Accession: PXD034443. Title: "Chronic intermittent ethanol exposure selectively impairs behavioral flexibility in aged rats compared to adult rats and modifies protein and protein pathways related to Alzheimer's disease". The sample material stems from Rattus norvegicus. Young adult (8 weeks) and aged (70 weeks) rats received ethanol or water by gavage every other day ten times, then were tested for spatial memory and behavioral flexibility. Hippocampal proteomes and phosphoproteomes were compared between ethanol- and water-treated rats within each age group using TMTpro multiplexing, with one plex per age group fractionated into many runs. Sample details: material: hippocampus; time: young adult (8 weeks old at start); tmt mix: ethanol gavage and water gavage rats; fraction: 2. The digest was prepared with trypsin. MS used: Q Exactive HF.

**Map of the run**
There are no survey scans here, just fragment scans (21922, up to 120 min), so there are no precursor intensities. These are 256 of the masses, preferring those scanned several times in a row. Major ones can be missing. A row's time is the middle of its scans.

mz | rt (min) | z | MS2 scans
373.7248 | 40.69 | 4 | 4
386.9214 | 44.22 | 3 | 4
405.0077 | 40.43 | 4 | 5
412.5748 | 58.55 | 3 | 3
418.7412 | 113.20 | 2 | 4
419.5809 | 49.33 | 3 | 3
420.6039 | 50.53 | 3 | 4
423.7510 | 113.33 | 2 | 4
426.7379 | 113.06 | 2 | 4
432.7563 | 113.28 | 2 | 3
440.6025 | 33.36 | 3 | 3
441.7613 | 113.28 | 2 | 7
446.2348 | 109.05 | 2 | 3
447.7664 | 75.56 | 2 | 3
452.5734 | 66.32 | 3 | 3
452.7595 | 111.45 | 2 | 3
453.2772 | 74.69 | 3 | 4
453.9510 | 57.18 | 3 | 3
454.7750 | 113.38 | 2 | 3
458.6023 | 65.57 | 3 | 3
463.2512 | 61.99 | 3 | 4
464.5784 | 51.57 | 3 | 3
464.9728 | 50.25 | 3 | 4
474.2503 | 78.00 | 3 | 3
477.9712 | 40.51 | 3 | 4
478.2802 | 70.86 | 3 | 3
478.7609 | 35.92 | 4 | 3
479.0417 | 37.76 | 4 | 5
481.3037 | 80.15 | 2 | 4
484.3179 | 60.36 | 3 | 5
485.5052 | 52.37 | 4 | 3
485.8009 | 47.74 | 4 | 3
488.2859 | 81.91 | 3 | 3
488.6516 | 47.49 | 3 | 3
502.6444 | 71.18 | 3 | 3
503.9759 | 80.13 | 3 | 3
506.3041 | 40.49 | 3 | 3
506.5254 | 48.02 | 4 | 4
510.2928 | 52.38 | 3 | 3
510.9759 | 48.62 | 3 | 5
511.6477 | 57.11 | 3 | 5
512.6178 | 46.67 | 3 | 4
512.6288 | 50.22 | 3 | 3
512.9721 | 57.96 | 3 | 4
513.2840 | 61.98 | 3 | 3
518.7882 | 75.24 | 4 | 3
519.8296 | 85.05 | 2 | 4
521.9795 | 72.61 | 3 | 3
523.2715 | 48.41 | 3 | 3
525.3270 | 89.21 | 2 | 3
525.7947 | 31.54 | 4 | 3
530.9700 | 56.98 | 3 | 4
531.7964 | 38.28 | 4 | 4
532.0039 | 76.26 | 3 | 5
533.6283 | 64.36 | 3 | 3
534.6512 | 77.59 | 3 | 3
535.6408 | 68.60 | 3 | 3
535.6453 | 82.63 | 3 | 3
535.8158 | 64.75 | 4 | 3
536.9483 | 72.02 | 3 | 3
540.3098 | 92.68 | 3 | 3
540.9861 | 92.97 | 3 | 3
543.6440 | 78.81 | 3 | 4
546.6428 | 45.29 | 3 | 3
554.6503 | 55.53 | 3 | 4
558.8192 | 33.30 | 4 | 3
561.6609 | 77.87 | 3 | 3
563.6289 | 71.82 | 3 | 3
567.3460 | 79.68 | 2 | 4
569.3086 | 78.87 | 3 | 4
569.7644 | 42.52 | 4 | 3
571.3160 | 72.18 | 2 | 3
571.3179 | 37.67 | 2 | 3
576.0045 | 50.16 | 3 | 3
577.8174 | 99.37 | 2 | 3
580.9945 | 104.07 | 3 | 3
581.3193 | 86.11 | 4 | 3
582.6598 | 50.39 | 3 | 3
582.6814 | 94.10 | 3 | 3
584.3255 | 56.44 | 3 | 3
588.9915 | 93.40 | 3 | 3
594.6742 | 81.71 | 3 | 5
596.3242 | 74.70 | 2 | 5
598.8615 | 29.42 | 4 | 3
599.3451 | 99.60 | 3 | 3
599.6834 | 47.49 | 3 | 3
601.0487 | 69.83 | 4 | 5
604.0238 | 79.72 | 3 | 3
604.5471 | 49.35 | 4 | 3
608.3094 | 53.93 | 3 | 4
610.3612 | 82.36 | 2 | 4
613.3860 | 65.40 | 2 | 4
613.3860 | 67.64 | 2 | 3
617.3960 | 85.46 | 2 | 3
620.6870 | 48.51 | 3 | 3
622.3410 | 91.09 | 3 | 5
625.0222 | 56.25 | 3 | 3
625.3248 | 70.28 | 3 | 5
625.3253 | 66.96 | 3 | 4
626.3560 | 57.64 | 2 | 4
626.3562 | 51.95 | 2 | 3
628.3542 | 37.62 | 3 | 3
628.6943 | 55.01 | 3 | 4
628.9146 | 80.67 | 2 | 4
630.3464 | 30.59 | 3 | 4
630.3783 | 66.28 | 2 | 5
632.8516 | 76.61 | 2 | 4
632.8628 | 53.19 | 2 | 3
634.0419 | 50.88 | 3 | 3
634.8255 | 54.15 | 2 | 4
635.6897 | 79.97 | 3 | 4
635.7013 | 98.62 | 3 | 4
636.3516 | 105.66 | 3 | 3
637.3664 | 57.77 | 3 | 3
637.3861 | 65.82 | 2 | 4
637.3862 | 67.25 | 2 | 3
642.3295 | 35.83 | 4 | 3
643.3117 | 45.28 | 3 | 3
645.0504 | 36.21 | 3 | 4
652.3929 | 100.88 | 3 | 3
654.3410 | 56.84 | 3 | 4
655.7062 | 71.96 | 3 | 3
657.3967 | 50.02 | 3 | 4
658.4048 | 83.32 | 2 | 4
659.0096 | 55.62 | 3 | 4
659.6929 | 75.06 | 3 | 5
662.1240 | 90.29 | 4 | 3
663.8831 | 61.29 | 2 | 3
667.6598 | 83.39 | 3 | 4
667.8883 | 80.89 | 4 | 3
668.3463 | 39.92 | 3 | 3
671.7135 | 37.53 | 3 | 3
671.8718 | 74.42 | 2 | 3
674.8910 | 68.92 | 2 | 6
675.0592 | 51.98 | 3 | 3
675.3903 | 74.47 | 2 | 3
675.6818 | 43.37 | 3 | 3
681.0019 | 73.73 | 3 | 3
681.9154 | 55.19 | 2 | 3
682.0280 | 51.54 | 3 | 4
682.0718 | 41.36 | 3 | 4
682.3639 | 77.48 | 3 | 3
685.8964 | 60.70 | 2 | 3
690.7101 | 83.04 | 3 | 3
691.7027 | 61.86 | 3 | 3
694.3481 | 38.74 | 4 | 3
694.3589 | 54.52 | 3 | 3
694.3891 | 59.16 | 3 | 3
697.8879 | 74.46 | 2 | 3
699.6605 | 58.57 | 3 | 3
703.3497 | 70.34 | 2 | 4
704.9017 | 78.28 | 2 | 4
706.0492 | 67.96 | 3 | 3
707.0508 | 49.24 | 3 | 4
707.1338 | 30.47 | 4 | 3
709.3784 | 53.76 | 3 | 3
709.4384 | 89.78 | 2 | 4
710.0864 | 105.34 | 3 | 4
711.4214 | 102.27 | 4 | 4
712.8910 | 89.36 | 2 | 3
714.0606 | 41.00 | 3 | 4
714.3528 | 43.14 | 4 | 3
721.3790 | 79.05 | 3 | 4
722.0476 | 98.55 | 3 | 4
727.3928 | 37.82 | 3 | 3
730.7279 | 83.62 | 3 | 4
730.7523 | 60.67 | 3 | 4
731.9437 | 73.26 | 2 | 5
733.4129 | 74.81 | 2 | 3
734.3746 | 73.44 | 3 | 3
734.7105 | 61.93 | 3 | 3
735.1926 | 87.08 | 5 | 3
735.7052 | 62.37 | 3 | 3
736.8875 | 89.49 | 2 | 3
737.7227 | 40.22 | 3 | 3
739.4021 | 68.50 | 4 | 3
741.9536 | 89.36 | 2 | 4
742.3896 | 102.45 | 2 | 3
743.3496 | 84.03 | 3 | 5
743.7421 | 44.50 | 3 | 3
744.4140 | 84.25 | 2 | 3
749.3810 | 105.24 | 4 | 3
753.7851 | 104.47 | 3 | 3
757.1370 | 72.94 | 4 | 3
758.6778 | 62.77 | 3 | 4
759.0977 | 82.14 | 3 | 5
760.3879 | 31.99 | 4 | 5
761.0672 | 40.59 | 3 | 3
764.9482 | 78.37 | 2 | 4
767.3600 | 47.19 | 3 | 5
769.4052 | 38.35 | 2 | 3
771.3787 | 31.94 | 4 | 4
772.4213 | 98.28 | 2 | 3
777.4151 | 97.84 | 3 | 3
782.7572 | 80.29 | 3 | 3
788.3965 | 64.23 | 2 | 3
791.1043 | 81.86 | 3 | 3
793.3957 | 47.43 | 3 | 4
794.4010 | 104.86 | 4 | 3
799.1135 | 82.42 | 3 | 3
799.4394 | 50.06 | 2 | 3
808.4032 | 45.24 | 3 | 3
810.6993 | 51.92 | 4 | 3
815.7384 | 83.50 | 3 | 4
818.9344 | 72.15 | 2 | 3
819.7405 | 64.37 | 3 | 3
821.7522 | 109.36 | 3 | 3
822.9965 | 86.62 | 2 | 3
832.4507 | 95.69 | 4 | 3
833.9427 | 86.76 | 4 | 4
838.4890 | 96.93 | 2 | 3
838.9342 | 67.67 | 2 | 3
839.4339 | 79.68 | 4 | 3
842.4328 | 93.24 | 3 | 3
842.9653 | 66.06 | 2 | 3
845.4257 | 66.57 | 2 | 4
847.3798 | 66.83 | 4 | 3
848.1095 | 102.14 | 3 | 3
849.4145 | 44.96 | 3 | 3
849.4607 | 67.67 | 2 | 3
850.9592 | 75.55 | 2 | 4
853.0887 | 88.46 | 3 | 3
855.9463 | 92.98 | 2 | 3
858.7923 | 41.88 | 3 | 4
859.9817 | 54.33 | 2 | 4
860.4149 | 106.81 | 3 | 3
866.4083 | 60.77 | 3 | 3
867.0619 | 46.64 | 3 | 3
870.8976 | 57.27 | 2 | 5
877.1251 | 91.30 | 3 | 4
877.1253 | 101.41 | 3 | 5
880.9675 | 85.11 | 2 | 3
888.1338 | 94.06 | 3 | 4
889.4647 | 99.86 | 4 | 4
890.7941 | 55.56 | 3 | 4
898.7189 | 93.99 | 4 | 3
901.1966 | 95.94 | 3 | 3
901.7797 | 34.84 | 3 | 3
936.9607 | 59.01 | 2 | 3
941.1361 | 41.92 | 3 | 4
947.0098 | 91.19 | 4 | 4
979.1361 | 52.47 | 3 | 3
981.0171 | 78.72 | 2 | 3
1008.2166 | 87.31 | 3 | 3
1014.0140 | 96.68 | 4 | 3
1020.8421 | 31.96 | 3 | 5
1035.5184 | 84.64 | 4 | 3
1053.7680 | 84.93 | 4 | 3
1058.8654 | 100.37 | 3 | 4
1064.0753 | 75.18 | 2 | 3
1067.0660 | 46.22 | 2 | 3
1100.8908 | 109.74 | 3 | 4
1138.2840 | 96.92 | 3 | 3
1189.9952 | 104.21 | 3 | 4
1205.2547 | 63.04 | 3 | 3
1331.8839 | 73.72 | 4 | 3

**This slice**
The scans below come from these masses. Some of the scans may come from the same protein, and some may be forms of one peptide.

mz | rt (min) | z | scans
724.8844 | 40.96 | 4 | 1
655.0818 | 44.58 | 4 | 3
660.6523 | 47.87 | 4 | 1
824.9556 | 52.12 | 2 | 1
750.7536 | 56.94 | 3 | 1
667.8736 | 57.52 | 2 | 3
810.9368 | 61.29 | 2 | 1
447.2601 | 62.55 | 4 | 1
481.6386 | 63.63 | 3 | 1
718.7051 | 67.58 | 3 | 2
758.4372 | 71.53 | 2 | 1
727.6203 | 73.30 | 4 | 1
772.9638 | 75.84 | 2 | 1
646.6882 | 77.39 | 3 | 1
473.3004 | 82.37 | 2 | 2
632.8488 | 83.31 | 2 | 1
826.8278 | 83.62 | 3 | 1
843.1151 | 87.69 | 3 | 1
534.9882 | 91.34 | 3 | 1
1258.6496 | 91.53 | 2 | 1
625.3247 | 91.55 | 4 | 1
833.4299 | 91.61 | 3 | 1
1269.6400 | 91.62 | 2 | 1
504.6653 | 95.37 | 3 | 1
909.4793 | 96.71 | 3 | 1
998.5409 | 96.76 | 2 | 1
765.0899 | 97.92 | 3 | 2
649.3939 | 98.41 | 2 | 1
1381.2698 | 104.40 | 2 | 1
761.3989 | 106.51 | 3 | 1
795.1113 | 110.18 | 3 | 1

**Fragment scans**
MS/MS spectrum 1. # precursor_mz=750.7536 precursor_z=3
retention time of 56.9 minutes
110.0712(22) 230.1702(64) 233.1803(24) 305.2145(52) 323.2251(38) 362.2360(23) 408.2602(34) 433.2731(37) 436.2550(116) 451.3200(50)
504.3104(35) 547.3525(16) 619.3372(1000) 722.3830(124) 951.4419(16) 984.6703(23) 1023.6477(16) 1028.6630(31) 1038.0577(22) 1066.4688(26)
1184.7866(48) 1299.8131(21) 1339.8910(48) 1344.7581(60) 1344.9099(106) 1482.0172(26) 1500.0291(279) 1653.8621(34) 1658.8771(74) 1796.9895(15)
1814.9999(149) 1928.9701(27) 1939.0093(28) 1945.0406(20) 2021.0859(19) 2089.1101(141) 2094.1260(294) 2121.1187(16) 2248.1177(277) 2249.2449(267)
Fragment ions: 1814.9999 is y11; 436.2550 is b1; 305.2145 is tag ion; 451.3200 is y1; 1184.7866 is y5; 408.2602 is a1; 1066.4688 is b7; 984.6703 is y3; 1299.8131 is y6; 951.4419 is b6; 1796.9895 is y11-H2O
Top candidate: (+304.21)-MPSESDDSLTK(+304.21)K(+304.21)
Confidence: probable, 90%
From: Ral GTPase-activating protein subunit alpha-1 (Ralgapa1, O55007)

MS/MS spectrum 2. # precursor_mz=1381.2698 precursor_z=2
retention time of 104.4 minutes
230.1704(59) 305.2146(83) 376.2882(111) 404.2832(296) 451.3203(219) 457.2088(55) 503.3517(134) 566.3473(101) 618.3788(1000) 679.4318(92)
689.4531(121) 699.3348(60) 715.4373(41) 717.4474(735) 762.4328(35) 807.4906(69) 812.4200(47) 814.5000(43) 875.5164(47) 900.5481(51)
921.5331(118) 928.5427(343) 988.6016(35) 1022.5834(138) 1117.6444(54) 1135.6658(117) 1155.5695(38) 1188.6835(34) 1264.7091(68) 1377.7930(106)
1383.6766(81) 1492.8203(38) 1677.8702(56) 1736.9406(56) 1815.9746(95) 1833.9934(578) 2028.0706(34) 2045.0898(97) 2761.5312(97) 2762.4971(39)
Fragment ions: 618.3788 is b3; 717.4474 is b4; 1833.9934 is y13; 928.5427 is b6; 404.2832 is b1; 451.3203 is y1; 1022.5834 is y6; 503.3517 is b2; 689.4531 is a4; 921.5331 is y5; 1135.6658 is y7; 376.2882 is a1; 1377.7930 is y9; 566.3473 is y2; 2761.5312 is precursor; 2045.0898 is y15; 1815.9746 is y13-H2O; 679.4318 is y3; 305.2146 is tag ion; 807.4906 is y4; 1264.7091 is y8; 699.3348 is internal PPFDLE; 1736.9406 is y12; 457.2088 is internal PPFD; 1117.6444 is y7-H2O; 900.5481 is a6; 814.5000 is b5; 1492.8203 is y10; 2028.0706 is y15-NH3
Top candidate: (+304.21)-VVDVPNPPFDLELTNQLDK(+304.21)
Confidence: secure, 99%
From: a variant or close relative of Neuronal cell adhesion molecule (Nrcam, P97686)
Probable co-eluting peptide: (+304.21)-VTEQLIEAINNGDFEAYTK(+304.21) (2+, m/z 1382.24): 762.4328 is b4; 875.5164 is b5; 988.6016 is b6; 1188.6835 is b8

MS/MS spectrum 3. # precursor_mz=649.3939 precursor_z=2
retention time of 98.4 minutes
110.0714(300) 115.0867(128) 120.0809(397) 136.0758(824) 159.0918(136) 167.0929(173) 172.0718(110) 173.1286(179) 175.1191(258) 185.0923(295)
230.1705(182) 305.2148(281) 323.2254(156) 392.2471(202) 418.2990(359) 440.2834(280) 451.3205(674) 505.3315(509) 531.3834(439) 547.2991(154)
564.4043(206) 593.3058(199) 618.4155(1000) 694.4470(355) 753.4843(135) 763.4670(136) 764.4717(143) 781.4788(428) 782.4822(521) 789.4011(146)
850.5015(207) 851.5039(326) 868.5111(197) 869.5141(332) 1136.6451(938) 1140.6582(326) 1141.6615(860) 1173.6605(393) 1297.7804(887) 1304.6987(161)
Fragment ions: 1297.7804 is precursor; 120.0809 is imm F; 305.2148 is tag ion; 175.1191 is y1; 392.2471 is b1
Top candidate: (+304.21)-SSLTLGLFR
Confidence: outside chance, 25%
Other candidates: (+304.21)-LYISQTLR (outside chance, 20%)
Another sequence also explains some of the peaks.

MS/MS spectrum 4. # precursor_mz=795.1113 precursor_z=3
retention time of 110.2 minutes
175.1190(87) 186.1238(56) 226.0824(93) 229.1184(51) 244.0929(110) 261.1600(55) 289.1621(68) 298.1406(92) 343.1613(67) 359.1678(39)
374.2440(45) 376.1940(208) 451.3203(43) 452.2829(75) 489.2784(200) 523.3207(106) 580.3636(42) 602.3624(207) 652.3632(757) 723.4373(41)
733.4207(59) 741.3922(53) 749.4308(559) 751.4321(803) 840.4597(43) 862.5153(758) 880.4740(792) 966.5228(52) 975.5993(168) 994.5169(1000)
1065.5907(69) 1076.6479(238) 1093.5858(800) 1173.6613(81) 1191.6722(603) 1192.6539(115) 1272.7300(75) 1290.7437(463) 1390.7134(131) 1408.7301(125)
Fragment ions: 994.5169 is b6; 751.4321 is b4; 1093.5858 is b7; 880.4740 is b5; 862.5153 is y7; 652.3632 is b3; 1191.6722 is y10; 749.4308 is y6; 1290.7437 is y11; 1076.6479 is y9; 376.1940 is y3; 602.3624 is y5; 489.2784 is y4; 975.5993 is y8; 1390.7134 is b10-H2O; 1408.7301 is b10; 1192.6539 is b8; 244.0929 is internal EN; 523.3207 is b2; 226.0824 is internal EN-H2O; 175.1190 is y1; 1173.6613 is y10-H2O; 1272.7300 is y11-H2O; 452.2829 is b1; 1065.5907 is a7; 289.1621 is y2; 343.1613 is internal VEN; 733.4207 is b4-H2O; 261.1600 is internal LF; 966.5228 is y17 2+; 229.1184 is internal EV; 374.2440 is internal ILF; 723.4373 is a4; 359.1678 is y3-NH3
Top candidate: (+304.21)-FAEVENVVDTILFLLSNR
Confidence: secure, 99%
From: L-xylulose reductase (Dcxr, Q920P0)

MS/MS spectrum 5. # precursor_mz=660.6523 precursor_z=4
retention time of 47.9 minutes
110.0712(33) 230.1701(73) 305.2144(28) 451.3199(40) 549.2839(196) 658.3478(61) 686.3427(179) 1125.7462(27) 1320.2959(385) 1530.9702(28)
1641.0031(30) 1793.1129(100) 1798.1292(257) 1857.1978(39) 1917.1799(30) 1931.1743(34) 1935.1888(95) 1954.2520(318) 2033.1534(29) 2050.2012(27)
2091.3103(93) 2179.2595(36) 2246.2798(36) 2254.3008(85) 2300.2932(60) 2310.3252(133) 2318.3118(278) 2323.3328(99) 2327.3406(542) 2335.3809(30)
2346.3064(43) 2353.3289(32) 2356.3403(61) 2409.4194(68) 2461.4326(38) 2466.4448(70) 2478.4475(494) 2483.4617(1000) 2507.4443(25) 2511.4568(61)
Fragment ions: 1320.2959 is precursor 2+; 1954.2520 is y9; 549.2839 is b2; 686.3427 is b3; 2091.3103 is y10; 658.3478 is a3; 451.3199 is y1; 1857.1978 is y8; 110.0712 is imm H; 305.2144 is tag ion; 1125.7462 is y4
Top candidate: (+304.21)-EDHPGIK(+304.21)EELK(+304.21)K(+304.21)
Confidence: probable, 90%
From: Glutathione S-transferase omega-1 (Gsto1, Q9Z339)

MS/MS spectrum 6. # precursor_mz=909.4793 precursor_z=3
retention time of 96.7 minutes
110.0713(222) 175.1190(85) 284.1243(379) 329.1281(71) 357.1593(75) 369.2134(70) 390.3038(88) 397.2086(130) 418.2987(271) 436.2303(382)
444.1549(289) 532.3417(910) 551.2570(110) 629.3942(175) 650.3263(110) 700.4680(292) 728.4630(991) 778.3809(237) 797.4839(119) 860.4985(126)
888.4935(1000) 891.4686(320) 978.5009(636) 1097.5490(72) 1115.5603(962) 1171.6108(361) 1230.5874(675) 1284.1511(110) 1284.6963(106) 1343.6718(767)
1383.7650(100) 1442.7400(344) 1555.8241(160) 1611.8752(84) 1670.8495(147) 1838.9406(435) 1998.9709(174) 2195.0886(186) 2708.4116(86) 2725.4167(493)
Fragment ions: 888.4935 is b5; 728.4630 is b4; 1115.5603 is y9; 532.3417 is b2; 1343.6718 is y11; 1230.5874 is y10; 978.5009 is y8; 1838.9406 is y16; 436.2303 is y3; 284.1243 is internal PAD; 1171.6108 is b8; 1442.7400 is y12; 891.4686 is y7; 700.4680 is a4; 444.1549 is internal C(+57.02)PAD; 418.2987 is b1; 778.3809 is y6; 110.0713 is imm H; 2195.0886 is y19; 629.3942 is b3; 1998.9709 is y17; 1555.8241 is y13; 1670.8495 is y14; 397.2086 is internal PADL; 860.4985 is a5; 551.2570 is y4; 650.3263 is y5; 1284.6963 is b9; 1383.7650 is b10; 390.3038 is a1; 175.1190 is y1; 1611.8752 is b12; 357.1593 is internal PVC(+57.02); 1097.5490 is y9-H2O; 329.1281 is internal C(+57.02)PA
Top candidate: (+304.21)-INPVC(+57.02)PADLVIDHSIQVDFNR
Confidence: secure, 99%
From: Aconitase 1 (Aco1, A0A8I5ZLC2)

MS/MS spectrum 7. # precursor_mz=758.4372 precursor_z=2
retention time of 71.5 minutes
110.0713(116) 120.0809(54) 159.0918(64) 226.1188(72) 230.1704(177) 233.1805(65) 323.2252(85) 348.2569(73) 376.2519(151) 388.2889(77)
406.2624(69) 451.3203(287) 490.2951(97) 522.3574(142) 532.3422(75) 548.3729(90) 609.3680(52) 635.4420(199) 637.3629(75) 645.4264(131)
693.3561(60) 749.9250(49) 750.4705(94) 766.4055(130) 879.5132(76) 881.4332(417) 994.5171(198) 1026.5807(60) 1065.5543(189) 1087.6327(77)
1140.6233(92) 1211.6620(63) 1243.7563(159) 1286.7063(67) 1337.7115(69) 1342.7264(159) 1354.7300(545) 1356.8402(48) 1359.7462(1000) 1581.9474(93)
Fragment ions: 881.4332 is b5; 451.3203 is y1; 635.4420 is y3; 994.5171 is b6; 1065.5543 is b7; 376.2519 is b1; 522.3574 is y2; 766.4055 is b4; 490.2951 is b2; 750.4705 is y4; 1140.6233 is y7; 879.5132 is y5; 637.3629 is b3; 348.2569 is a1; 1026.5807 is y6; 120.0809 is imm F; 609.3680 is a3; 749.9250 is precursor-NH3 2+
Top candidate: (+304.21)-ANFEN(+0.98)LAK(+304.21)
Confidence: secure, 99%
From: Src substrate cortactin (Cttn, Q66HL2)

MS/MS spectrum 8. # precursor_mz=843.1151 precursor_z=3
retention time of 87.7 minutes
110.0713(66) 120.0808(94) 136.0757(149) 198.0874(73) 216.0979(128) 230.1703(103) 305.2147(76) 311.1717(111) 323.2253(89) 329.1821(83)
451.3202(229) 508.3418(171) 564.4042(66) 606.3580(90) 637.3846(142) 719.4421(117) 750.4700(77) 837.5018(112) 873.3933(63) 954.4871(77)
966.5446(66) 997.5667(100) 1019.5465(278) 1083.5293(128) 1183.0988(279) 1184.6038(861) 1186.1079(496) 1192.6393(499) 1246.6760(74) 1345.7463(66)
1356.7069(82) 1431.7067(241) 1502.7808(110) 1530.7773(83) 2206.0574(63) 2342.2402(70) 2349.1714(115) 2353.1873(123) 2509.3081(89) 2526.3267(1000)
Fragment ions: -
Top candidate: not identified

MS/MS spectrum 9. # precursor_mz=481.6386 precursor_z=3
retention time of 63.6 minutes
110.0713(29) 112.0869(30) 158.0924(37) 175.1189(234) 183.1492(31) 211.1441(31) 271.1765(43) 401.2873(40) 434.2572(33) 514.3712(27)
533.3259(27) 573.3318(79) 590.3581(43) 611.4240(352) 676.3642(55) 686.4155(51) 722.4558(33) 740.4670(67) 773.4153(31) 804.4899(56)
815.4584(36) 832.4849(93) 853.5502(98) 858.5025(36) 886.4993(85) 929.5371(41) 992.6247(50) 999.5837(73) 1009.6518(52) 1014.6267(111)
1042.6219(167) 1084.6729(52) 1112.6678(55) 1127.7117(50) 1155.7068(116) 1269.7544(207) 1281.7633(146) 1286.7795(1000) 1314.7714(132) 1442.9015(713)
Fragment ions: 1442.9015 is precursor; 611.4240 is y5; 175.1189 is y1; 1042.6219 is b6; 1155.7068 is b7; 1014.6267 is a6; 853.5502 is y7; 832.4849 is b4; 573.3318 is b2-NH3; 740.4670 is y6; 804.4899 is a4; 1009.6518 is y8; 686.4155 is b3-NH3; 992.6247 is y8-NH3; 1127.7117 is a7; 271.1765 is y2-NH3; 590.3581 is b2; 929.5371 is b5; 401.2873 is y3; 158.0924 is y1-NH3; 815.4584 is b4-NH3; 722.4558 is y6-H2O; 434.2572 is b1; 112.0869 is imm R-NH3; 514.3712 is y4
Top candidate: (+304.21)-ERLEPIILR
Confidence: secure, 99%
From: Neuronal cell adhesion molecule (Nrcam, P97686)

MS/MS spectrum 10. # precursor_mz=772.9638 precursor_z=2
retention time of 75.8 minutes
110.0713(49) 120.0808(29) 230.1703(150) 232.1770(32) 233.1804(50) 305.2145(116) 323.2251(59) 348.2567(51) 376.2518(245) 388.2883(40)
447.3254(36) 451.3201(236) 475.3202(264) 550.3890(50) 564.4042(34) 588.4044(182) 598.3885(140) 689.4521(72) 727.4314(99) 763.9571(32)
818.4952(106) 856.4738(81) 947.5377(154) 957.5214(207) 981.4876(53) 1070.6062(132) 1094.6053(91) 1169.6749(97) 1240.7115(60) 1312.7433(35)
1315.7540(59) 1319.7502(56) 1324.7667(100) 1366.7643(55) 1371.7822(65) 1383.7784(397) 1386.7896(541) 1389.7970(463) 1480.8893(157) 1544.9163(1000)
Fragment ions: 1544.9163 is precursor; 475.3202 is b2; 376.2518 is b1; 451.3201 is y1; 957.5214 is y5; 588.4044 is b3; 947.5377 is b6; 598.3885 is y2; 1070.6062 is y6; 305.2145 is tag ion; 818.4952 is b5; 727.4314 is y3; 1169.6749 is y7; 1094.6053 is b7; 856.4738 is y4; 689.4521 is b4; 348.2567 is a1; 447.3254 is a2; 763.9571 is precursor-H2O 2+; 120.0808 is imm F
Top candidate: (+304.21)-AVITEEFK(+304.21)
Confidence: secure, 99%
From: Far upstream element binding protein 3 (Fubp3, G3V829)

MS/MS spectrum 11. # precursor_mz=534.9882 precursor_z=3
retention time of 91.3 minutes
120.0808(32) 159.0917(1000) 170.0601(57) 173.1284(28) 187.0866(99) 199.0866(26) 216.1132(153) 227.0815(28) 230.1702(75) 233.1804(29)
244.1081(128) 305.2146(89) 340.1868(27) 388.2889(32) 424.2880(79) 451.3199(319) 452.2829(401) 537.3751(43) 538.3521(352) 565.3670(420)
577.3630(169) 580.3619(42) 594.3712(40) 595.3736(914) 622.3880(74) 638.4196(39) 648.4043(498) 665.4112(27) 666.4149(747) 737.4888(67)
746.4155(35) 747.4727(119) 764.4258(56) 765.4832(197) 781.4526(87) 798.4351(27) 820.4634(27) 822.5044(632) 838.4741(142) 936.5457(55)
Fragment ions: 159.0917 is imm W; 595.3736 is y3; 666.4149 is b3; 822.5044 is b5; 648.4043 is b3-H2O; 565.3670 is b2; 452.2829 is b1; 538.3521 is y2; 451.3199 is y1; 765.4832 is b4; 577.3630 is y3-H2O; 216.1132 is internal GW-CO; 838.4741 is y5; 244.1081 is internal GW; 747.4727 is b4-H2O; 305.2146 is tag ion; 781.4526 is y4; 424.2880 is a1; 737.4888 is a4; 764.4258 is y4-NH3; 537.3751 is a2; 638.4196 is a3; 120.0808 is imm F; 820.4634 is y5-H2O
Top candidate: (+304.21)-FITVGWGSK(+304.21)
Confidence: secure, 99%
From: Elongator complex protein 1 (Elp1, Q8VHU4)

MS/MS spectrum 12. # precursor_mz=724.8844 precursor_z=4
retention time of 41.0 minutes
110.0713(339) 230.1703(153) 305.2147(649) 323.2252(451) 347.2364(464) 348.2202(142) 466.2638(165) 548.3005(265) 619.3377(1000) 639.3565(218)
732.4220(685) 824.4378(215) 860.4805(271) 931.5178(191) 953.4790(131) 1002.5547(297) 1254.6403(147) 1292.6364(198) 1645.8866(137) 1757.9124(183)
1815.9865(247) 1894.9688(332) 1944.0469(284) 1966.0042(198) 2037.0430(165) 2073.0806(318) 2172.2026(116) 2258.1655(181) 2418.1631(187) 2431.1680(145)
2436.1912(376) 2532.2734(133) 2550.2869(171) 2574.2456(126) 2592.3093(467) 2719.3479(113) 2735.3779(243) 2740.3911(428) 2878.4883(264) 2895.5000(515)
Fragment ions: -
Top candidate: none found

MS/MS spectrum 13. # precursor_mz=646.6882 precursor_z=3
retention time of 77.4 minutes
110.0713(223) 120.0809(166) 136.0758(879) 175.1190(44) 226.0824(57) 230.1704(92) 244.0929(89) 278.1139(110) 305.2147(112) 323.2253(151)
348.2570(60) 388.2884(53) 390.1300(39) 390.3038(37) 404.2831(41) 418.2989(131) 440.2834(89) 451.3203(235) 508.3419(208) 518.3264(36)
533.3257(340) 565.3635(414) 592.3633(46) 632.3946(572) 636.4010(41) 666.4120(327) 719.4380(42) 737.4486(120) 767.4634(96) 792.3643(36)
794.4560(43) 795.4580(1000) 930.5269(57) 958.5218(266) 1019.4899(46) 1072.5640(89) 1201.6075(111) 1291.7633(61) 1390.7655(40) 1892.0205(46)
Fragment ions: 795.4580 is b4; 136.0758 is imm Y; 632.3946 is b3; 565.3635 is y3; 533.3257 is b2; 666.4120 is y4; 958.5218 is b5; 451.3203 is y1; 508.3419 is y2; 418.2989 is b1; 737.4486 is y5; 305.2147 is tag ion; 1201.6075 is b7; 278.1139 is internal YN; 767.4634 is a4; 1072.5640 is b6; 244.0929 is internal NE; 930.5269 is a5; 226.0824 is internal NE-H2O; 719.4380 is y5-H2O; 390.3038 is a1
Top candidate: (+304.21)-IN(+0.98)VYYNEATGGK(+304.21)
Confidence: secure, 99%
From: Tubulin beta-4B chain (Tubb4b, Q6P9T8)

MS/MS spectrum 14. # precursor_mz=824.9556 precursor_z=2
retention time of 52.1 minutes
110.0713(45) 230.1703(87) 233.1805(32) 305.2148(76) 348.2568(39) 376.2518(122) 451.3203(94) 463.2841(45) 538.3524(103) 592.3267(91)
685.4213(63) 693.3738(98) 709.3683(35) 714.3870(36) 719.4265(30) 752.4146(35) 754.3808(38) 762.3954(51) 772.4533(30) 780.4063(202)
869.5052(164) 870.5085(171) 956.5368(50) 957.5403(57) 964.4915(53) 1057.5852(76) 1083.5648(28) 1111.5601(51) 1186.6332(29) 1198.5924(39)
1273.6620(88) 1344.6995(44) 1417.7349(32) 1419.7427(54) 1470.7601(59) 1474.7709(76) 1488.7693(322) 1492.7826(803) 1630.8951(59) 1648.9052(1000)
Fragment ions: 1648.9052 is precursor; 780.4063 is b5; 870.5085 is y5 iso1; 869.5052 is y5; 376.2518 is b1; 538.3524 is y2; 693.3738 is b4; 451.3203 is y1; 592.3267 is b3; 1273.6620 is y9; 1057.5852 is y7; 305.2148 is tag ion; 685.4213 is y3; 957.5403 is y6 iso1; 964.4915 is b7; 762.3954 is b5-H2O; 1111.5601 is b8; 956.5368 is y6; 463.2841 is b2; 1198.5924 is b9; 348.2568 is a1; 752.4146 is a5; 772.4533 is y4; 1186.6332 is y8; 1083.5648 is a8
Top candidate: (+304.21)-ASETSPSFSK(+304.21)
Confidence: secure, 99%
From: Ataxin 2 (Atxn2, A0A8I6GHJ9)

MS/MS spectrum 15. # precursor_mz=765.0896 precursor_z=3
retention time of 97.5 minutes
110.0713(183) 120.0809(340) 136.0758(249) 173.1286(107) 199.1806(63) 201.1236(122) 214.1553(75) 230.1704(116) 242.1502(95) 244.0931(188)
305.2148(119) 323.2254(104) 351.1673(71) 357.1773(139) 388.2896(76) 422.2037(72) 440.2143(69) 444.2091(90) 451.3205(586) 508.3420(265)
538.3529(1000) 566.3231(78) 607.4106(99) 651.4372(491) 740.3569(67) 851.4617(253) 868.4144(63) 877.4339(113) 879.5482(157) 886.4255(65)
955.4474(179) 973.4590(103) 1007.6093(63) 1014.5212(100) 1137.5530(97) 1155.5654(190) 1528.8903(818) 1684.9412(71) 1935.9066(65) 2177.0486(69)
Fragment ions: 538.3529 is y2; 451.3205 is y1; 651.4372 is y3; 1155.5654 is b12-H2O; 244.0931 is internal QD; 955.4474 is b10-H2O; 879.5482 is y5; 357.1773 is internal LQD; 201.1236 is internal SL; 305.2148 is tag ion; 173.1286 is internal SL-CO; 973.4590 is b10; 242.1502 is b2; 444.2091 is internal SLQD; 214.1553 is a2; 440.2143 is b5-NH3; 740.3569 is b8-H2O; 886.4255 is b9; 1007.6093 is y6; 868.4144 is b9-H2O
Top candidate: QLGSAATEQSLSLQDLLSK(+304.21)
Confidence: probable, 90%
From: Kinase non-catalytic C-lobe domain-containing protein 1 (Kndc1, D4A8Q2)

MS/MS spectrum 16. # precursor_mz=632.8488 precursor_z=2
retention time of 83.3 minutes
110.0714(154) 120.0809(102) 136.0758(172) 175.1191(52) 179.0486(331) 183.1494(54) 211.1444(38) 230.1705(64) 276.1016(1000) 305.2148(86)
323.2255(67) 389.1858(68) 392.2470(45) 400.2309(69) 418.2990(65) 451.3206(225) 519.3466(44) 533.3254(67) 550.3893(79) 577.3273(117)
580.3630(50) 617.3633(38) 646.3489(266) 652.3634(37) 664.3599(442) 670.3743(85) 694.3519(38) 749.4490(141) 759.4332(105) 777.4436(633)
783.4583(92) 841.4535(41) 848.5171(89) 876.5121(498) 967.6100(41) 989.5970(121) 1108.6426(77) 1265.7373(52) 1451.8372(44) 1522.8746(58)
Fragment ions: 276.1016 is y2; 777.4436 is b5; 876.5121 is b6; 664.3599 is b4; 179.0486 is y1; 646.3489 is b4-H2O; 749.4490 is a5; 989.5970 is b7; 577.3273 is b3; 759.4332 is b5-H2O; 848.5171 is a6; 305.2148 is tag ion; 389.1858 is y3; 183.1494 is internal LP-CO; 392.2470 is b1; 211.1444 is internal LP
Top candidate: (+304.21)-SGQSLVLPC(+57.02)
Confidence: secure, 99%
From: Neuronal cell adhesion molecule (Nrcam, P97686)

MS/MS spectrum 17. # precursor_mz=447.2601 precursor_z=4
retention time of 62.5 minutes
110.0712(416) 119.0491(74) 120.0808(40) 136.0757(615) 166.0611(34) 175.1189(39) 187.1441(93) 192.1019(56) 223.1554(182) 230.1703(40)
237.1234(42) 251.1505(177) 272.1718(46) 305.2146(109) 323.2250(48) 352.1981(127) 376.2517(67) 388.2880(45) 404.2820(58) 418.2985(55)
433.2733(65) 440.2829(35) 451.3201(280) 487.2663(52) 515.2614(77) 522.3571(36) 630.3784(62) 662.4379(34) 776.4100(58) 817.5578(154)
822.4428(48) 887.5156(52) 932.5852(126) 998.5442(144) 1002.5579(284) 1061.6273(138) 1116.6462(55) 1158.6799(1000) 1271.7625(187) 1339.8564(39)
Fragment ions: 1158.6799 is y7; 136.0757 is imm Y; 110.0712 is imm H; 1271.7625 is y8; 223.1554 is internal IH-CO; 251.1505 is internal IH; 817.5578 is y4; 1061.6273 is y6; 352.1981 is internal TIH; 932.5852 is y5; 305.2146 is tag ion; 515.2614 is b4; 487.2663 is a4; 887.5156 is internal PEDLK(+304.21); 272.1718 is y2; 237.1234 is a2; 175.1189 is y1
Top candidate: YTIHIPEDLK(+304.21)PR
Confidence: secure, 99%
From: Aconitase 1 (Aco1, A0A8I5ZLC2)

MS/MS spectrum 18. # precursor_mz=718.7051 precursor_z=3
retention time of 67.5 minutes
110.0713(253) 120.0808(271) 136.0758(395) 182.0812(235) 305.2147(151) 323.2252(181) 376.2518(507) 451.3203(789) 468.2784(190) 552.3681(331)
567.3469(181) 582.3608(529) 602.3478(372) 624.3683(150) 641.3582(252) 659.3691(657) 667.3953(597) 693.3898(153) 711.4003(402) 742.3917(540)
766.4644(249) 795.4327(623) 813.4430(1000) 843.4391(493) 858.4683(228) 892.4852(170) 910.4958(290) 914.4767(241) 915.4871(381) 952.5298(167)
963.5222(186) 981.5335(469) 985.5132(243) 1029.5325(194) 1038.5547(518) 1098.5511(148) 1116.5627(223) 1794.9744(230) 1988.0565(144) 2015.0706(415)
Fragment ions: 813.4430 is b6; 451.3203 is y1; 659.3691 is b4; 795.4327 is b6-H2O; 742.3917 is y3; 582.3608 is y2; 1038.5547 is b9; 376.2518 is b1; 843.4391 is y4; 981.5335 is b8; 602.3478 is b3; 910.4958 is b7; 641.3582 is b4-H2O; 985.5132 is y6; 914.4767 is y5; 1116.5627 is y7; 963.5222 is b8-H2O; 892.4852 is b7-H2O; 305.2147 is tag ion; 1098.5511 is y7-H2O
Top candidate: (+304.21)-APEGPGPAGMAATC(+57.02)MK(+304.21)
Confidence: secure, 99%
From: Phosphoinositide phospholipase C (Plch2, A0A8I6GE85)

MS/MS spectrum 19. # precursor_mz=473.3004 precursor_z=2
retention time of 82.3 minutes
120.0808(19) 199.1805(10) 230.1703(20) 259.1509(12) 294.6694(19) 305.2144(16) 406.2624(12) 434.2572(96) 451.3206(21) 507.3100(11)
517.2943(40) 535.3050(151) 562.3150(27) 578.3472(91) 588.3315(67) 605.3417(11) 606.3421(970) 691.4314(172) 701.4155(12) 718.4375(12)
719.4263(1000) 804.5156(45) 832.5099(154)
Fragment ions: -
Top candidate: no peptide assigned

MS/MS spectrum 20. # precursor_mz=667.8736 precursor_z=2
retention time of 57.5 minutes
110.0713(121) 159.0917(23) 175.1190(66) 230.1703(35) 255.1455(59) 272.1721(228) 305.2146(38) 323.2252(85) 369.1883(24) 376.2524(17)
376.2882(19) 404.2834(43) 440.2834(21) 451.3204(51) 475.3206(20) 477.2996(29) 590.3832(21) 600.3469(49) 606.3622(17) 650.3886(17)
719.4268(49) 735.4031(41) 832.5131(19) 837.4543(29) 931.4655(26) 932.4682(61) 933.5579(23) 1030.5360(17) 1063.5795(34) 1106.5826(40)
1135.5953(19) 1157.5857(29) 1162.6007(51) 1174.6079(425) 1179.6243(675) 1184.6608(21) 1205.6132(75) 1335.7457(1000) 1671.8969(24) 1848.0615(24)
Fragment ions: 272.1721 is y2; 175.1190 is y1; 255.1455 is y2-NH3; 600.3469 is y5; 404.2834 is b1; 735.4031 is b4; 305.2146 is tag ion; 1063.5795 is b7; 931.4655 is y8; 369.1883 is y3-NH3; 475.3206 is b2; 376.2882 is a1; 606.3622 is b3
Top candidate: (+304.21)-VAMETINPR
Confidence: secure, 99%
From: Elongator complex protein 1 (Elp1, Q8VHU4)

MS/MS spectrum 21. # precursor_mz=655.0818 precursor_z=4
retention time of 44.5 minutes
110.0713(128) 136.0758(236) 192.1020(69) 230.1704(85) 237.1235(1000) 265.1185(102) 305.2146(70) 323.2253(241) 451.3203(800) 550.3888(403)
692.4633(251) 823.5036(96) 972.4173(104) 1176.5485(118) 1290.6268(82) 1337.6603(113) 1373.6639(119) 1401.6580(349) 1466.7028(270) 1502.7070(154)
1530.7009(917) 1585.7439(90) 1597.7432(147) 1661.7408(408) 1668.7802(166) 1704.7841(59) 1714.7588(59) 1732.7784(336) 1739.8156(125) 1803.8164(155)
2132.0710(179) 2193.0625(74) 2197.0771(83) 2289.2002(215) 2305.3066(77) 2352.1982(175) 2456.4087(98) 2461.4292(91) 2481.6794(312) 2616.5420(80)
Fragment ions: 451.3203 is y1; 550.3888 is y2; 692.4633 is y4; 136.0758 is imm Y; 110.0713 is imm H; 823.5036 is y5; 305.2146 is tag ion
Top candidate: (+304.21)-TYPGVM(+15.99)HSSC(+57.02)PQEMAAVK(+304.21)
Confidence: uncertain, 55%
From: Acyl-protein thioesterase 2 (Lypla2, Q9QYL8), if the peptide is right

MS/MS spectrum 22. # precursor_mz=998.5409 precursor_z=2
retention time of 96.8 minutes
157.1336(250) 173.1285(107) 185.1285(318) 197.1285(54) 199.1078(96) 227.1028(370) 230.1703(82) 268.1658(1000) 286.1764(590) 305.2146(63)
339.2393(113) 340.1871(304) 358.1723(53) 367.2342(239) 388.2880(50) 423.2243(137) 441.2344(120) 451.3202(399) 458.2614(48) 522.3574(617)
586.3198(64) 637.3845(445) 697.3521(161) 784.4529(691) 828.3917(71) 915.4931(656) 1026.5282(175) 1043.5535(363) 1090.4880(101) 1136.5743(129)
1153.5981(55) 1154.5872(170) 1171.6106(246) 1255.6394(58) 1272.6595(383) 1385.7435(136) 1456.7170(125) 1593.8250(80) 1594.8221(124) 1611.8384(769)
Fragment ions: 268.1658 is b3-H2O; 1611.8384 is y11; 784.4529 is y4; 915.4931 is y5; 522.3574 is y2; 286.1764 is b3; 637.3845 is y3; 451.3202 is y1; 1272.6595 is y8; 227.1028 is internal PE; 1043.5535 is y6; 185.1285 is b2; 340.1871 is internal PEL; 157.1336 is a2; 1171.6106 is y7; 367.2342 is b4-H2O; 1026.5282 is y6-NH3; 1154.5872 is y7-NH3; 697.3521 is internal PELTQQ; 1385.7435 is y9; 1456.7170 is b13-H2O; 1594.8221 is y11-NH3; 441.2344 is internal PELT; 199.1078 is internal PE-CO; 1593.8250 is y11-H2O; 305.2146 is tag ion; 1255.6394 is y8-NH3; 1153.5981 is y7-H2O; 197.1285 is internal VP; 358.1723 is internal TQQ
Top candidate: ALTVPELTQQMFDAK(+304.21)
Confidence: secure, 99%
From: Tubulin beta-4B chain (Tubb4b, Q6P9T8) (or a close relative)

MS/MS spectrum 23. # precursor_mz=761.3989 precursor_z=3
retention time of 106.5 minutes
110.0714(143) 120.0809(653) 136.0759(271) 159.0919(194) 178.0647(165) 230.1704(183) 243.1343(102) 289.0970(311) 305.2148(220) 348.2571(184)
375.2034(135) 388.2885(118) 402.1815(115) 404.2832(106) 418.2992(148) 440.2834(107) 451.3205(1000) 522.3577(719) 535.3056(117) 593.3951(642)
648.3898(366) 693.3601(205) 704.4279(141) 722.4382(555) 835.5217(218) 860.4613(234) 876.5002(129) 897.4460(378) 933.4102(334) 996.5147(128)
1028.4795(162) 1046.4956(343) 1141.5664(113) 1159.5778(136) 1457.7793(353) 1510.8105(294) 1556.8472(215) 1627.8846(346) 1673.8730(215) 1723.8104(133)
Fragment ions: 451.3205 is y1; 522.3577 is y2; 120.0809 is imm F; 593.3951 is y3; 722.4382 is y4; 1046.4956 is b8; 933.4102 is b7; 289.0970 is internal C(+57.02)Q; 305.2148 is tag ion; 835.5217 is y5; 159.0919 is imm W; 1028.4795 is b8-H2O; 704.4279 is y4-H2O; 1159.5778 is b9; 375.2034 is b3; 402.1815 is internal LC(+57.02)Q; 1141.5664 is b9-H2O; 243.1343 is internal EL
Top candidate: QFVQWDELLC(+57.02)QLEAAK(+304.21)
Confidence: secure, 99%
From: Dynactin 3-like 1 (Dctn3, A0A8I6ACK1)

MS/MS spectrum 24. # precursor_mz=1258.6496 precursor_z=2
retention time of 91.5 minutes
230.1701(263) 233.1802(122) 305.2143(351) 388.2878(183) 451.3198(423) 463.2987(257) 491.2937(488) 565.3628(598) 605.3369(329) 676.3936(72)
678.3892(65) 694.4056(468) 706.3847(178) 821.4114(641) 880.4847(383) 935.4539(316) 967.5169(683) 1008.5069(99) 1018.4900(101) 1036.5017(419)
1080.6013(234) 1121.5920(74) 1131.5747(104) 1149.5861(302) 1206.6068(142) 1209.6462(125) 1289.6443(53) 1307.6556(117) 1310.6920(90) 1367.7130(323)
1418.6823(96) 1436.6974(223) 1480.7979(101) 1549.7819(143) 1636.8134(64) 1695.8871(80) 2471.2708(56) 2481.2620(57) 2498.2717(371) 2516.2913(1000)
Fragment ions: 2516.2913 is precursor; 967.5169 is y5; 821.4114 is b4; 565.3628 is y2; 491.2937 is b1; 694.4056 is y3; 451.3198 is y1; 1036.5017 is b6; 880.4847 is y4; 305.2143 is tag ion; 605.3369 is b2; 1367.7130 is y9; 935.4539 is b5; 1149.5861 is b7; 463.2987 is a1; 1080.6013 is y6; 1436.6974 is b10; 706.3847 is b3; 1549.7819 is b11; 1206.6068 is b8; 1209.6462 is y7; 1307.6556 is b9; 1131.5747 is b7-H2O; 1018.4900 is b6-H2O; 1480.7979 is y10; 1008.5069 is a6; 1418.6823 is b10-H2O; 1310.6920 is y8; 1695.8871 is y12; 1121.5920 is a7; 676.3936 is y3-H2O; 678.3892 is a3; 1636.8134 is b12; 1289.6443 is b9-H2O
Top candidate: (+304.21)-WNTDNTLGTEISWENK(+304.21)
Confidence: secure, 99%
From: Non-selective voltage-gated ion channel VDAC3 (Vdac3, Q9R1Z0)

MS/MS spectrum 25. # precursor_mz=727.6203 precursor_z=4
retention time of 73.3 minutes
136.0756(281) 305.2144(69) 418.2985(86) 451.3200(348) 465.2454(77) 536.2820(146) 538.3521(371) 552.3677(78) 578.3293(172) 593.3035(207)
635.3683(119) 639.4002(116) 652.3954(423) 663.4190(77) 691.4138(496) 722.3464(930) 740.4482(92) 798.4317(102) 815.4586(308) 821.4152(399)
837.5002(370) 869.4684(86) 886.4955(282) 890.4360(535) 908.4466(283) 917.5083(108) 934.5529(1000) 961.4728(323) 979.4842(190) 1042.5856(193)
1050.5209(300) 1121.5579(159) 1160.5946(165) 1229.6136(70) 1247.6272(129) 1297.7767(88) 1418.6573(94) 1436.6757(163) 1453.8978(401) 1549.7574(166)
Fragment ions: 722.3464 is b4; 890.4360 is b6-H2O; 652.3954 is y3; 821.4152 is b5; 538.3521 is y2; 451.3200 is y1; 961.4728 is b7-H2O; 815.4586 is y4; 1050.5209 is b8; 908.4466 is b6; 886.4955 is y5; 136.0756 is imm Y; 593.3035 is b3; 1042.5856 is y7; 979.4842 is b7; 1549.7574 is b13; 1436.6757 is b12; 1121.5579 is b9; 536.2820 is b2; 635.3683 is y3-NH3; 798.4317 is y4-NH3; 1418.6573 is b12-H2O; 869.4684 is y5-NH3; 465.2454 is b1; 305.2144 is tag ion
Top candidate: (+304.21)-C(+57.02)AGEVSAAASNNIC(+57.02)GVGVAYNSK(+304.21)
Confidence: secure, 99%
From: Neuroendocrine convertase 2 (Pcsk2, P28841)

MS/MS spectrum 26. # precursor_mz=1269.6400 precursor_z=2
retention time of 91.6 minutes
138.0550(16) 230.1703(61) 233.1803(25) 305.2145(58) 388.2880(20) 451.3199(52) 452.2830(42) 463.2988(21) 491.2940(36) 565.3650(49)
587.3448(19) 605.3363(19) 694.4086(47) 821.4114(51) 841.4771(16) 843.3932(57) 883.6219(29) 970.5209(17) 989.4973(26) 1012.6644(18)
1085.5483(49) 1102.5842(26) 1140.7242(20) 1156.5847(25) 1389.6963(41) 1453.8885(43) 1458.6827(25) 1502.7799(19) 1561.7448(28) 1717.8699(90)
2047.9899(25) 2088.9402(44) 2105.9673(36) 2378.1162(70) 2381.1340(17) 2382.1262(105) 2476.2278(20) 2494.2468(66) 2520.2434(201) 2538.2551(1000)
Against scan 24, the neutral mass is about 21.98 Da heavier. The peaks in common include scan 24's b1, b2, b4, y1 and y2. Shifted by that mass: scan 24's y5 to 989.4973, y6 to 1102.5842, y9 to 1389.6963, y10 to 1502.7799, y12 to 1717.8699.
Fragment ions: 1717.8699 is y12; 305.2145 is tag ion; 451.3199 is y1; 821.4114 is b4; 565.3650 is y2; 1085.5483 is y6-NH3; 1389.6963 is y9; 491.2940 is b1; 1102.5842 is y6; 989.4973 is y5; 2047.9899 is y15; 463.2988 is a1; 1502.7799 is y10; 605.3363 is b2
Top candidate: (+304.21)-WNTDNTLGTEISWENK(+304.21), carrying a sodium ion in place of a proton (+21.982 Da) at an undetermined site
Confidence: probable, 90%
From: Non-selective voltage-gated ion channel VDAC3 (Vdac3, Q9R1Z0)

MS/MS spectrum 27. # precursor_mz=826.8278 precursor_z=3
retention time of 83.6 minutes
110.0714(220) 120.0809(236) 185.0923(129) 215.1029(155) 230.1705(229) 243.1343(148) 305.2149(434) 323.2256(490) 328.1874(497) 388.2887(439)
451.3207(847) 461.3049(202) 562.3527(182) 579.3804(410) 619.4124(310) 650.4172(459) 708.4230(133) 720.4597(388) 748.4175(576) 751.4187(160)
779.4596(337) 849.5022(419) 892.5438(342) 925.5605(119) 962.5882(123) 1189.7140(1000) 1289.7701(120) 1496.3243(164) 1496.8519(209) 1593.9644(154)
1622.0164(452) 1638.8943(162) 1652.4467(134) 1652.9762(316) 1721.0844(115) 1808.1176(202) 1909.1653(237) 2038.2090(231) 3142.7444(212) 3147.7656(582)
Fragment ions: 1189.7140 is y8; 451.3207 is y1; 328.1874 is b3; 650.4172 is y3; 1622.0164 is y9; 305.2149 is tag ion; 579.3804 is y2; 720.4597 is internal TSVK(+304.21); 892.5438 is y5; 779.4596 is y4; 619.4124 is internal SVK(+304.21); 1909.1653 is y12; 2038.2090 is y13; 1808.1176 is y11; 562.3527 is y2-NH3; 215.1029 is b2; 243.1343 is internal IE; 185.0923 is internal PS; 1289.7701 is b9; 1721.0844 is y10
Top candidate: VDIIETSVK(+304.21)PSILEAQK(+304.21)
Confidence: secure, 99%
From: Elongator complex protein 1 (Elp1, Q8VHU4)

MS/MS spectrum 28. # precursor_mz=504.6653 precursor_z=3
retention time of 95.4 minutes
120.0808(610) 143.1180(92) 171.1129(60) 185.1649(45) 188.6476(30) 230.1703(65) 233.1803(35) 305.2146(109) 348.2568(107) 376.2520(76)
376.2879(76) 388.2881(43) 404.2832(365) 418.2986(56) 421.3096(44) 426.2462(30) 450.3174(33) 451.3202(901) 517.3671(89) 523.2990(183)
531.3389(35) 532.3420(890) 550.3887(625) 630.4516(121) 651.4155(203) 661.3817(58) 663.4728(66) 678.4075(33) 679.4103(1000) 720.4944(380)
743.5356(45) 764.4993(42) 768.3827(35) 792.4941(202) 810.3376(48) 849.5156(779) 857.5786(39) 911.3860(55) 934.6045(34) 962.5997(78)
Fragment ions: 679.4103 is b3; 451.3202 is y1; 532.3420 is b2; 849.5156 is b5; 550.3887 is y2; 120.0808 is imm F; 720.4944 is y4; 404.2832 is b1; 651.4155 is a3; 792.4941 is b4; 305.2146 is tag ion; 143.1180 is internal LG-CO; 962.5997 is b6; 376.2879 is a1; 663.4728 is y3; 171.1129 is internal LG; 764.4993 is a4; 934.6045 is a6
Top candidate: (+304.21)-VQFLGLVK(+304.21)
Confidence: secure, 99%
From: Kinase non-catalytic C-lobe domain-containing protein 1 (Kndc1, D4A8Q2)

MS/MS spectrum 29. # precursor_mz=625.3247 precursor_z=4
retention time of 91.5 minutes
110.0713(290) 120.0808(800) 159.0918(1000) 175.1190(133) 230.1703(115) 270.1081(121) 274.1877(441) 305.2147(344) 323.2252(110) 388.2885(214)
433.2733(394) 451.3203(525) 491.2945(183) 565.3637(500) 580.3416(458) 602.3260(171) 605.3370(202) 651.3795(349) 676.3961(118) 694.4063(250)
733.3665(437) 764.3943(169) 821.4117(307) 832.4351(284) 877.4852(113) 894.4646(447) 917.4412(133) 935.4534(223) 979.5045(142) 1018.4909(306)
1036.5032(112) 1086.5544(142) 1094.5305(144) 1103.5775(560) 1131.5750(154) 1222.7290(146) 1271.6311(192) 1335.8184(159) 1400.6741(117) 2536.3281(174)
Fragment ions: -
Top candidate: unidentified

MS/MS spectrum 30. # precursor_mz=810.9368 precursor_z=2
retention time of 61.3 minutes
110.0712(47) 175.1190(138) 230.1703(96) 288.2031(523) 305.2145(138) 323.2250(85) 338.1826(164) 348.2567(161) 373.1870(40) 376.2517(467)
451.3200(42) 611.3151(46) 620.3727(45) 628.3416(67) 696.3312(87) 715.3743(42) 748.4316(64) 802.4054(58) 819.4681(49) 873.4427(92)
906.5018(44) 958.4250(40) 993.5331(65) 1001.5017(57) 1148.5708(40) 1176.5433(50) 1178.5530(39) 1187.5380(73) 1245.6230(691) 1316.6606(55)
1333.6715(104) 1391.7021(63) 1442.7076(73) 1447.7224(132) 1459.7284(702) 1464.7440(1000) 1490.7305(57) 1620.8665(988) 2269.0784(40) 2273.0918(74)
Fragment ions: 1620.8665 is precursor; 1245.6230 is y11; 288.2031 is y2; 376.2517 is b1; 348.2567 is a1; 305.2145 is tag ion; 175.1190 is y1; 1333.6715 is b10; 873.4427 is y8; 628.3416 is y5; 993.5331 is b7; 748.4316 is b4; 802.4054 is y7; 1001.5017 is y9; 819.4681 is b5; 611.3151 is y5-NH3; 620.3727 is b3; 906.5018 is b6; 715.3743 is y6; 1148.5708 is y10; 373.1870 is internal PFQ
Top candidate: (+304.21)-APFQASSPQDLR
Confidence: secure, 99%
From: Serine/threonine-protein kinase (Ulk1, D3ZMG0)

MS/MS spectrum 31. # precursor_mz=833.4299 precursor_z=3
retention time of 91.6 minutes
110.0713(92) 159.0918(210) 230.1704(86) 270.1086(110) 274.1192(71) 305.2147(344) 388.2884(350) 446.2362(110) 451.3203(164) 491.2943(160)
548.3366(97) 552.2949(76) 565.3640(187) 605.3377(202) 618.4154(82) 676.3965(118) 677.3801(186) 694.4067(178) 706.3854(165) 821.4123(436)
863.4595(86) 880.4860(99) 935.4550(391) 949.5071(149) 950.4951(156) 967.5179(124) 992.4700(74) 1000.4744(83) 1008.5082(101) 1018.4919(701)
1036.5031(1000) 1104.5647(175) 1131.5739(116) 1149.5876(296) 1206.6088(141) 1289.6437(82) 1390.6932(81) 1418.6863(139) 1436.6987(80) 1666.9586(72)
Fragment ions: 1036.5031 is b6; 1018.4919 is b6-H2O; 821.4123 is b4; 935.4550 is b5; 305.2147 is tag ion; 1149.5876 is b7; 159.0918 is imm W; 605.3377 is b2; 565.3640 is y2; 677.3801 is y3-NH3; 694.4067 is y3; 706.3854 is b3; 451.3203 is y1; 491.2943 is b1; 949.5071 is y5; 1206.6088 is b8; 1418.6863 is b10-H2O; 676.3965 is y3-H2O; 1131.5739 is b7-H2O; 1008.5082 is a6; 880.4860 is y4; 548.3366 is y2-NH3; 863.4595 is y4-NH3; 1289.6437 is b9-H2O; 1436.6987 is b10
Top candidate: (+304.21)-WNTDNTLGTEIS(-18.01)WENK(+304.21)
Confidence: uncertain, 40%
Other candidates: (+304.21)-WNTDNTLGT(-18.01)EISWENK(+304.21) (outside chance, 35%); (+304.21)-WNTDNTLGTE(-18.01)ISWENK(+304.21) (outside chance, 10%)
Too few site-determining ions to place the modification firmly.
From: Non-selective voltage-gated ion channel VDAC3 (Vdac3, Q9R1Z0)

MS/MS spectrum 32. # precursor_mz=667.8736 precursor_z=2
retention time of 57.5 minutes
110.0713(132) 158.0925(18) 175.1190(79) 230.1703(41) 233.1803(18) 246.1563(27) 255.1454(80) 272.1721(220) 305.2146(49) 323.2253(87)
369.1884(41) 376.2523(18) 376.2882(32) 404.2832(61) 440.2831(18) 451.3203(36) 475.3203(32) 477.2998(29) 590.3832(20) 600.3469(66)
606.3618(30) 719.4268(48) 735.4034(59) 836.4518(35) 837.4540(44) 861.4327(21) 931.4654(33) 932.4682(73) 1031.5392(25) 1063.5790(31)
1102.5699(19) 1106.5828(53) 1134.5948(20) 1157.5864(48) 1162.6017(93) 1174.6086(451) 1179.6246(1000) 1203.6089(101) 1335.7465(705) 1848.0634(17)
Same precursor as scan 20 and at about the same time. Shared peaks include that scan's b2, b3, b4, b7, y1, y2, y5 and y8.
Fragment ions: 272.1721 is y2; 255.1454 is y2-NH3; 175.1190 is y1; 600.3469 is y5; 404.2832 is b1; 735.4034 is b4; 305.2146 is tag ion; 369.1884 is y3-NH3; 836.4518 is b5; 931.4654 is y8; 475.3203 is b2; 376.2882 is a1; 1063.5790 is b7; 606.3618 is b3; 158.0925 is y1-NH3
Top candidate: (+304.21)-VAMETINPR
Confidence: secure, 99%
From: Elongator complex protein 1 (Elp1, Q8VHU4)

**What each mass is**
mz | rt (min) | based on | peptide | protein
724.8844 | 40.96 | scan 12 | unknown | -
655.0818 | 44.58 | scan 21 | (+304.21)-TYPGVM(+15.99)HSSC(+57.02)PQEMAAVK(+304.21) (uncertain) | Lypla2, if the peptide is right
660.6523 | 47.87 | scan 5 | (+304.21)-EDHPGIK(+304.21)EELK(+304.21)K(+304.21) | Gsto1
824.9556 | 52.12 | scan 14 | (+304.21)-ASETSPSFSK(+304.21) | Atxn2
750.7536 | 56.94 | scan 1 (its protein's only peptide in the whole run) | (+304.21)-MPSESDDSLTK(+304.21)K(+304.21) | Ralgapa1 (rests on one peptide)
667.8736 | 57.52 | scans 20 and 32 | (+304.21)-VAMETINPR | Elp1
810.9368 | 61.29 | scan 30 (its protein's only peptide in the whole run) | (+304.21)-APFQASSPQDLR | Ulk1 (rests on one peptide)
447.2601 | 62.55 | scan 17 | YTIHIPEDLK(+304.21)PR | Aco1
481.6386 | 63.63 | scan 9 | (+304.21)-ERLEPIILR | Nrcam
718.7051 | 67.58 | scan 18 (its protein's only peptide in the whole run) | (+304.21)-APEGPGPAGMAATC(+57.02)MK(+304.21) | Plch2 (rests on one peptide)
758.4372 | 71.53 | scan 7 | (+304.21)-ANFEN(+0.98)LAK(+304.21) | Cttn
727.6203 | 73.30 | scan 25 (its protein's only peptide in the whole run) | (+304.21)-C(+57.02)AGEVSAAASNNIC(+57.02)GVGVAYNSK(+304.21) | Pcsk2 (rests on one peptide)
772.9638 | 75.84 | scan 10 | (+304.21)-AVITEEFK(+304.21) | Fubp3
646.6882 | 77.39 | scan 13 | (+304.21)-IN(+0.98)VYYNEATGGK(+304.21) | Tubb4b
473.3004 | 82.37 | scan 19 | unknown | -
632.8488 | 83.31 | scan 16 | (+304.21)-SGQSLVLPC(+57.02) | Nrcam
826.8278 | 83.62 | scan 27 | VDIIETSVK(+304.21)PSILEAQK(+304.21) | Elp1
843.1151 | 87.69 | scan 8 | unknown | -
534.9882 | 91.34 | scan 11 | (+304.21)-FITVGWGSK(+304.21) | Elp1
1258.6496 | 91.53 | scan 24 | (+304.21)-WNTDNTLGTEISWENK(+304.21) | Vdac3
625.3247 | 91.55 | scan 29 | unknown | -
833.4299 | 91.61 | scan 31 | (+304.21)-WNTDNTLGTEIS(-18.01)WENK(+304.21) (site uncertain) | Vdac3
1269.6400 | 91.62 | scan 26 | (+304.21)-WNTDNTLGTEISWENK(+304.21) + a sodium ion in place of a proton (+21.982 Da) (site open) | Vdac3
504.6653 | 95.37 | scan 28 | (+304.21)-VQFLGLVK(+304.21) | Kndc1
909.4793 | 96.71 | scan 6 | (+304.21)-INPVC(+57.02)PADLVIDHSIQVDFNR | Aco1
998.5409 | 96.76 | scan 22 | ALTVPELTQQMFDAK(+304.21) | Tubb4b (or a close relative)
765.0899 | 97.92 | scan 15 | QLGSAATEQSLSLQDLLSK(+304.21) | Kndc1
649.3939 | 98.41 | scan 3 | (+304.21)-SSLTLGLFR (only a guess) | -
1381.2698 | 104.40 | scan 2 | (+304.21)-VVDVPNPPFDLELTNQLDK(+304.21) | a variant or close relative of Nrcam
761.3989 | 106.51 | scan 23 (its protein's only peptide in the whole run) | QFVQWDELLC(+57.02)QLEAAK(+304.21) | Dctn3 (rests on one peptide)
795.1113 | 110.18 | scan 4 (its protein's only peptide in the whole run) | (+304.21)-FAEVENVVDTILFLLSNR | Dcxr (rests on one peptide)

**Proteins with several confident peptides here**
- Scans 2, 9 and 16: 3 peptides of Neuronal cell adhesion molecule (Nrcam, P97686) or of its close relatives.
- Scans 6 and 17: 2 peptides of Aconitase 1 (Aco1, A0A8I5ZLC2). These scans cover residues 114-134 and 835-846 of its 889 residues.
- Scans 11, 20, 27 and 32: 3 peptides of Elongator complex protein 1 (Elp1, Q8VHU4). These scans cover residues 158-166, 824-832 and 1101-1117 of its 1331 residues.
- Scans 13 and 22: 2 peptides of Tubulin beta-4B chain (Tubb4b, Q6P9T8). These scans cover residues 47-58 and 283-297 of its 445 residues. 1 of the peptides could also come from a close relative.
- Scans 15 and 28: 2 peptides of Kinase non-catalytic C-lobe domain-containing protein 1 (Kndc1, D4A8Q2). These scans cover residues 446-464 and 1173-1180 of its 1742 residues.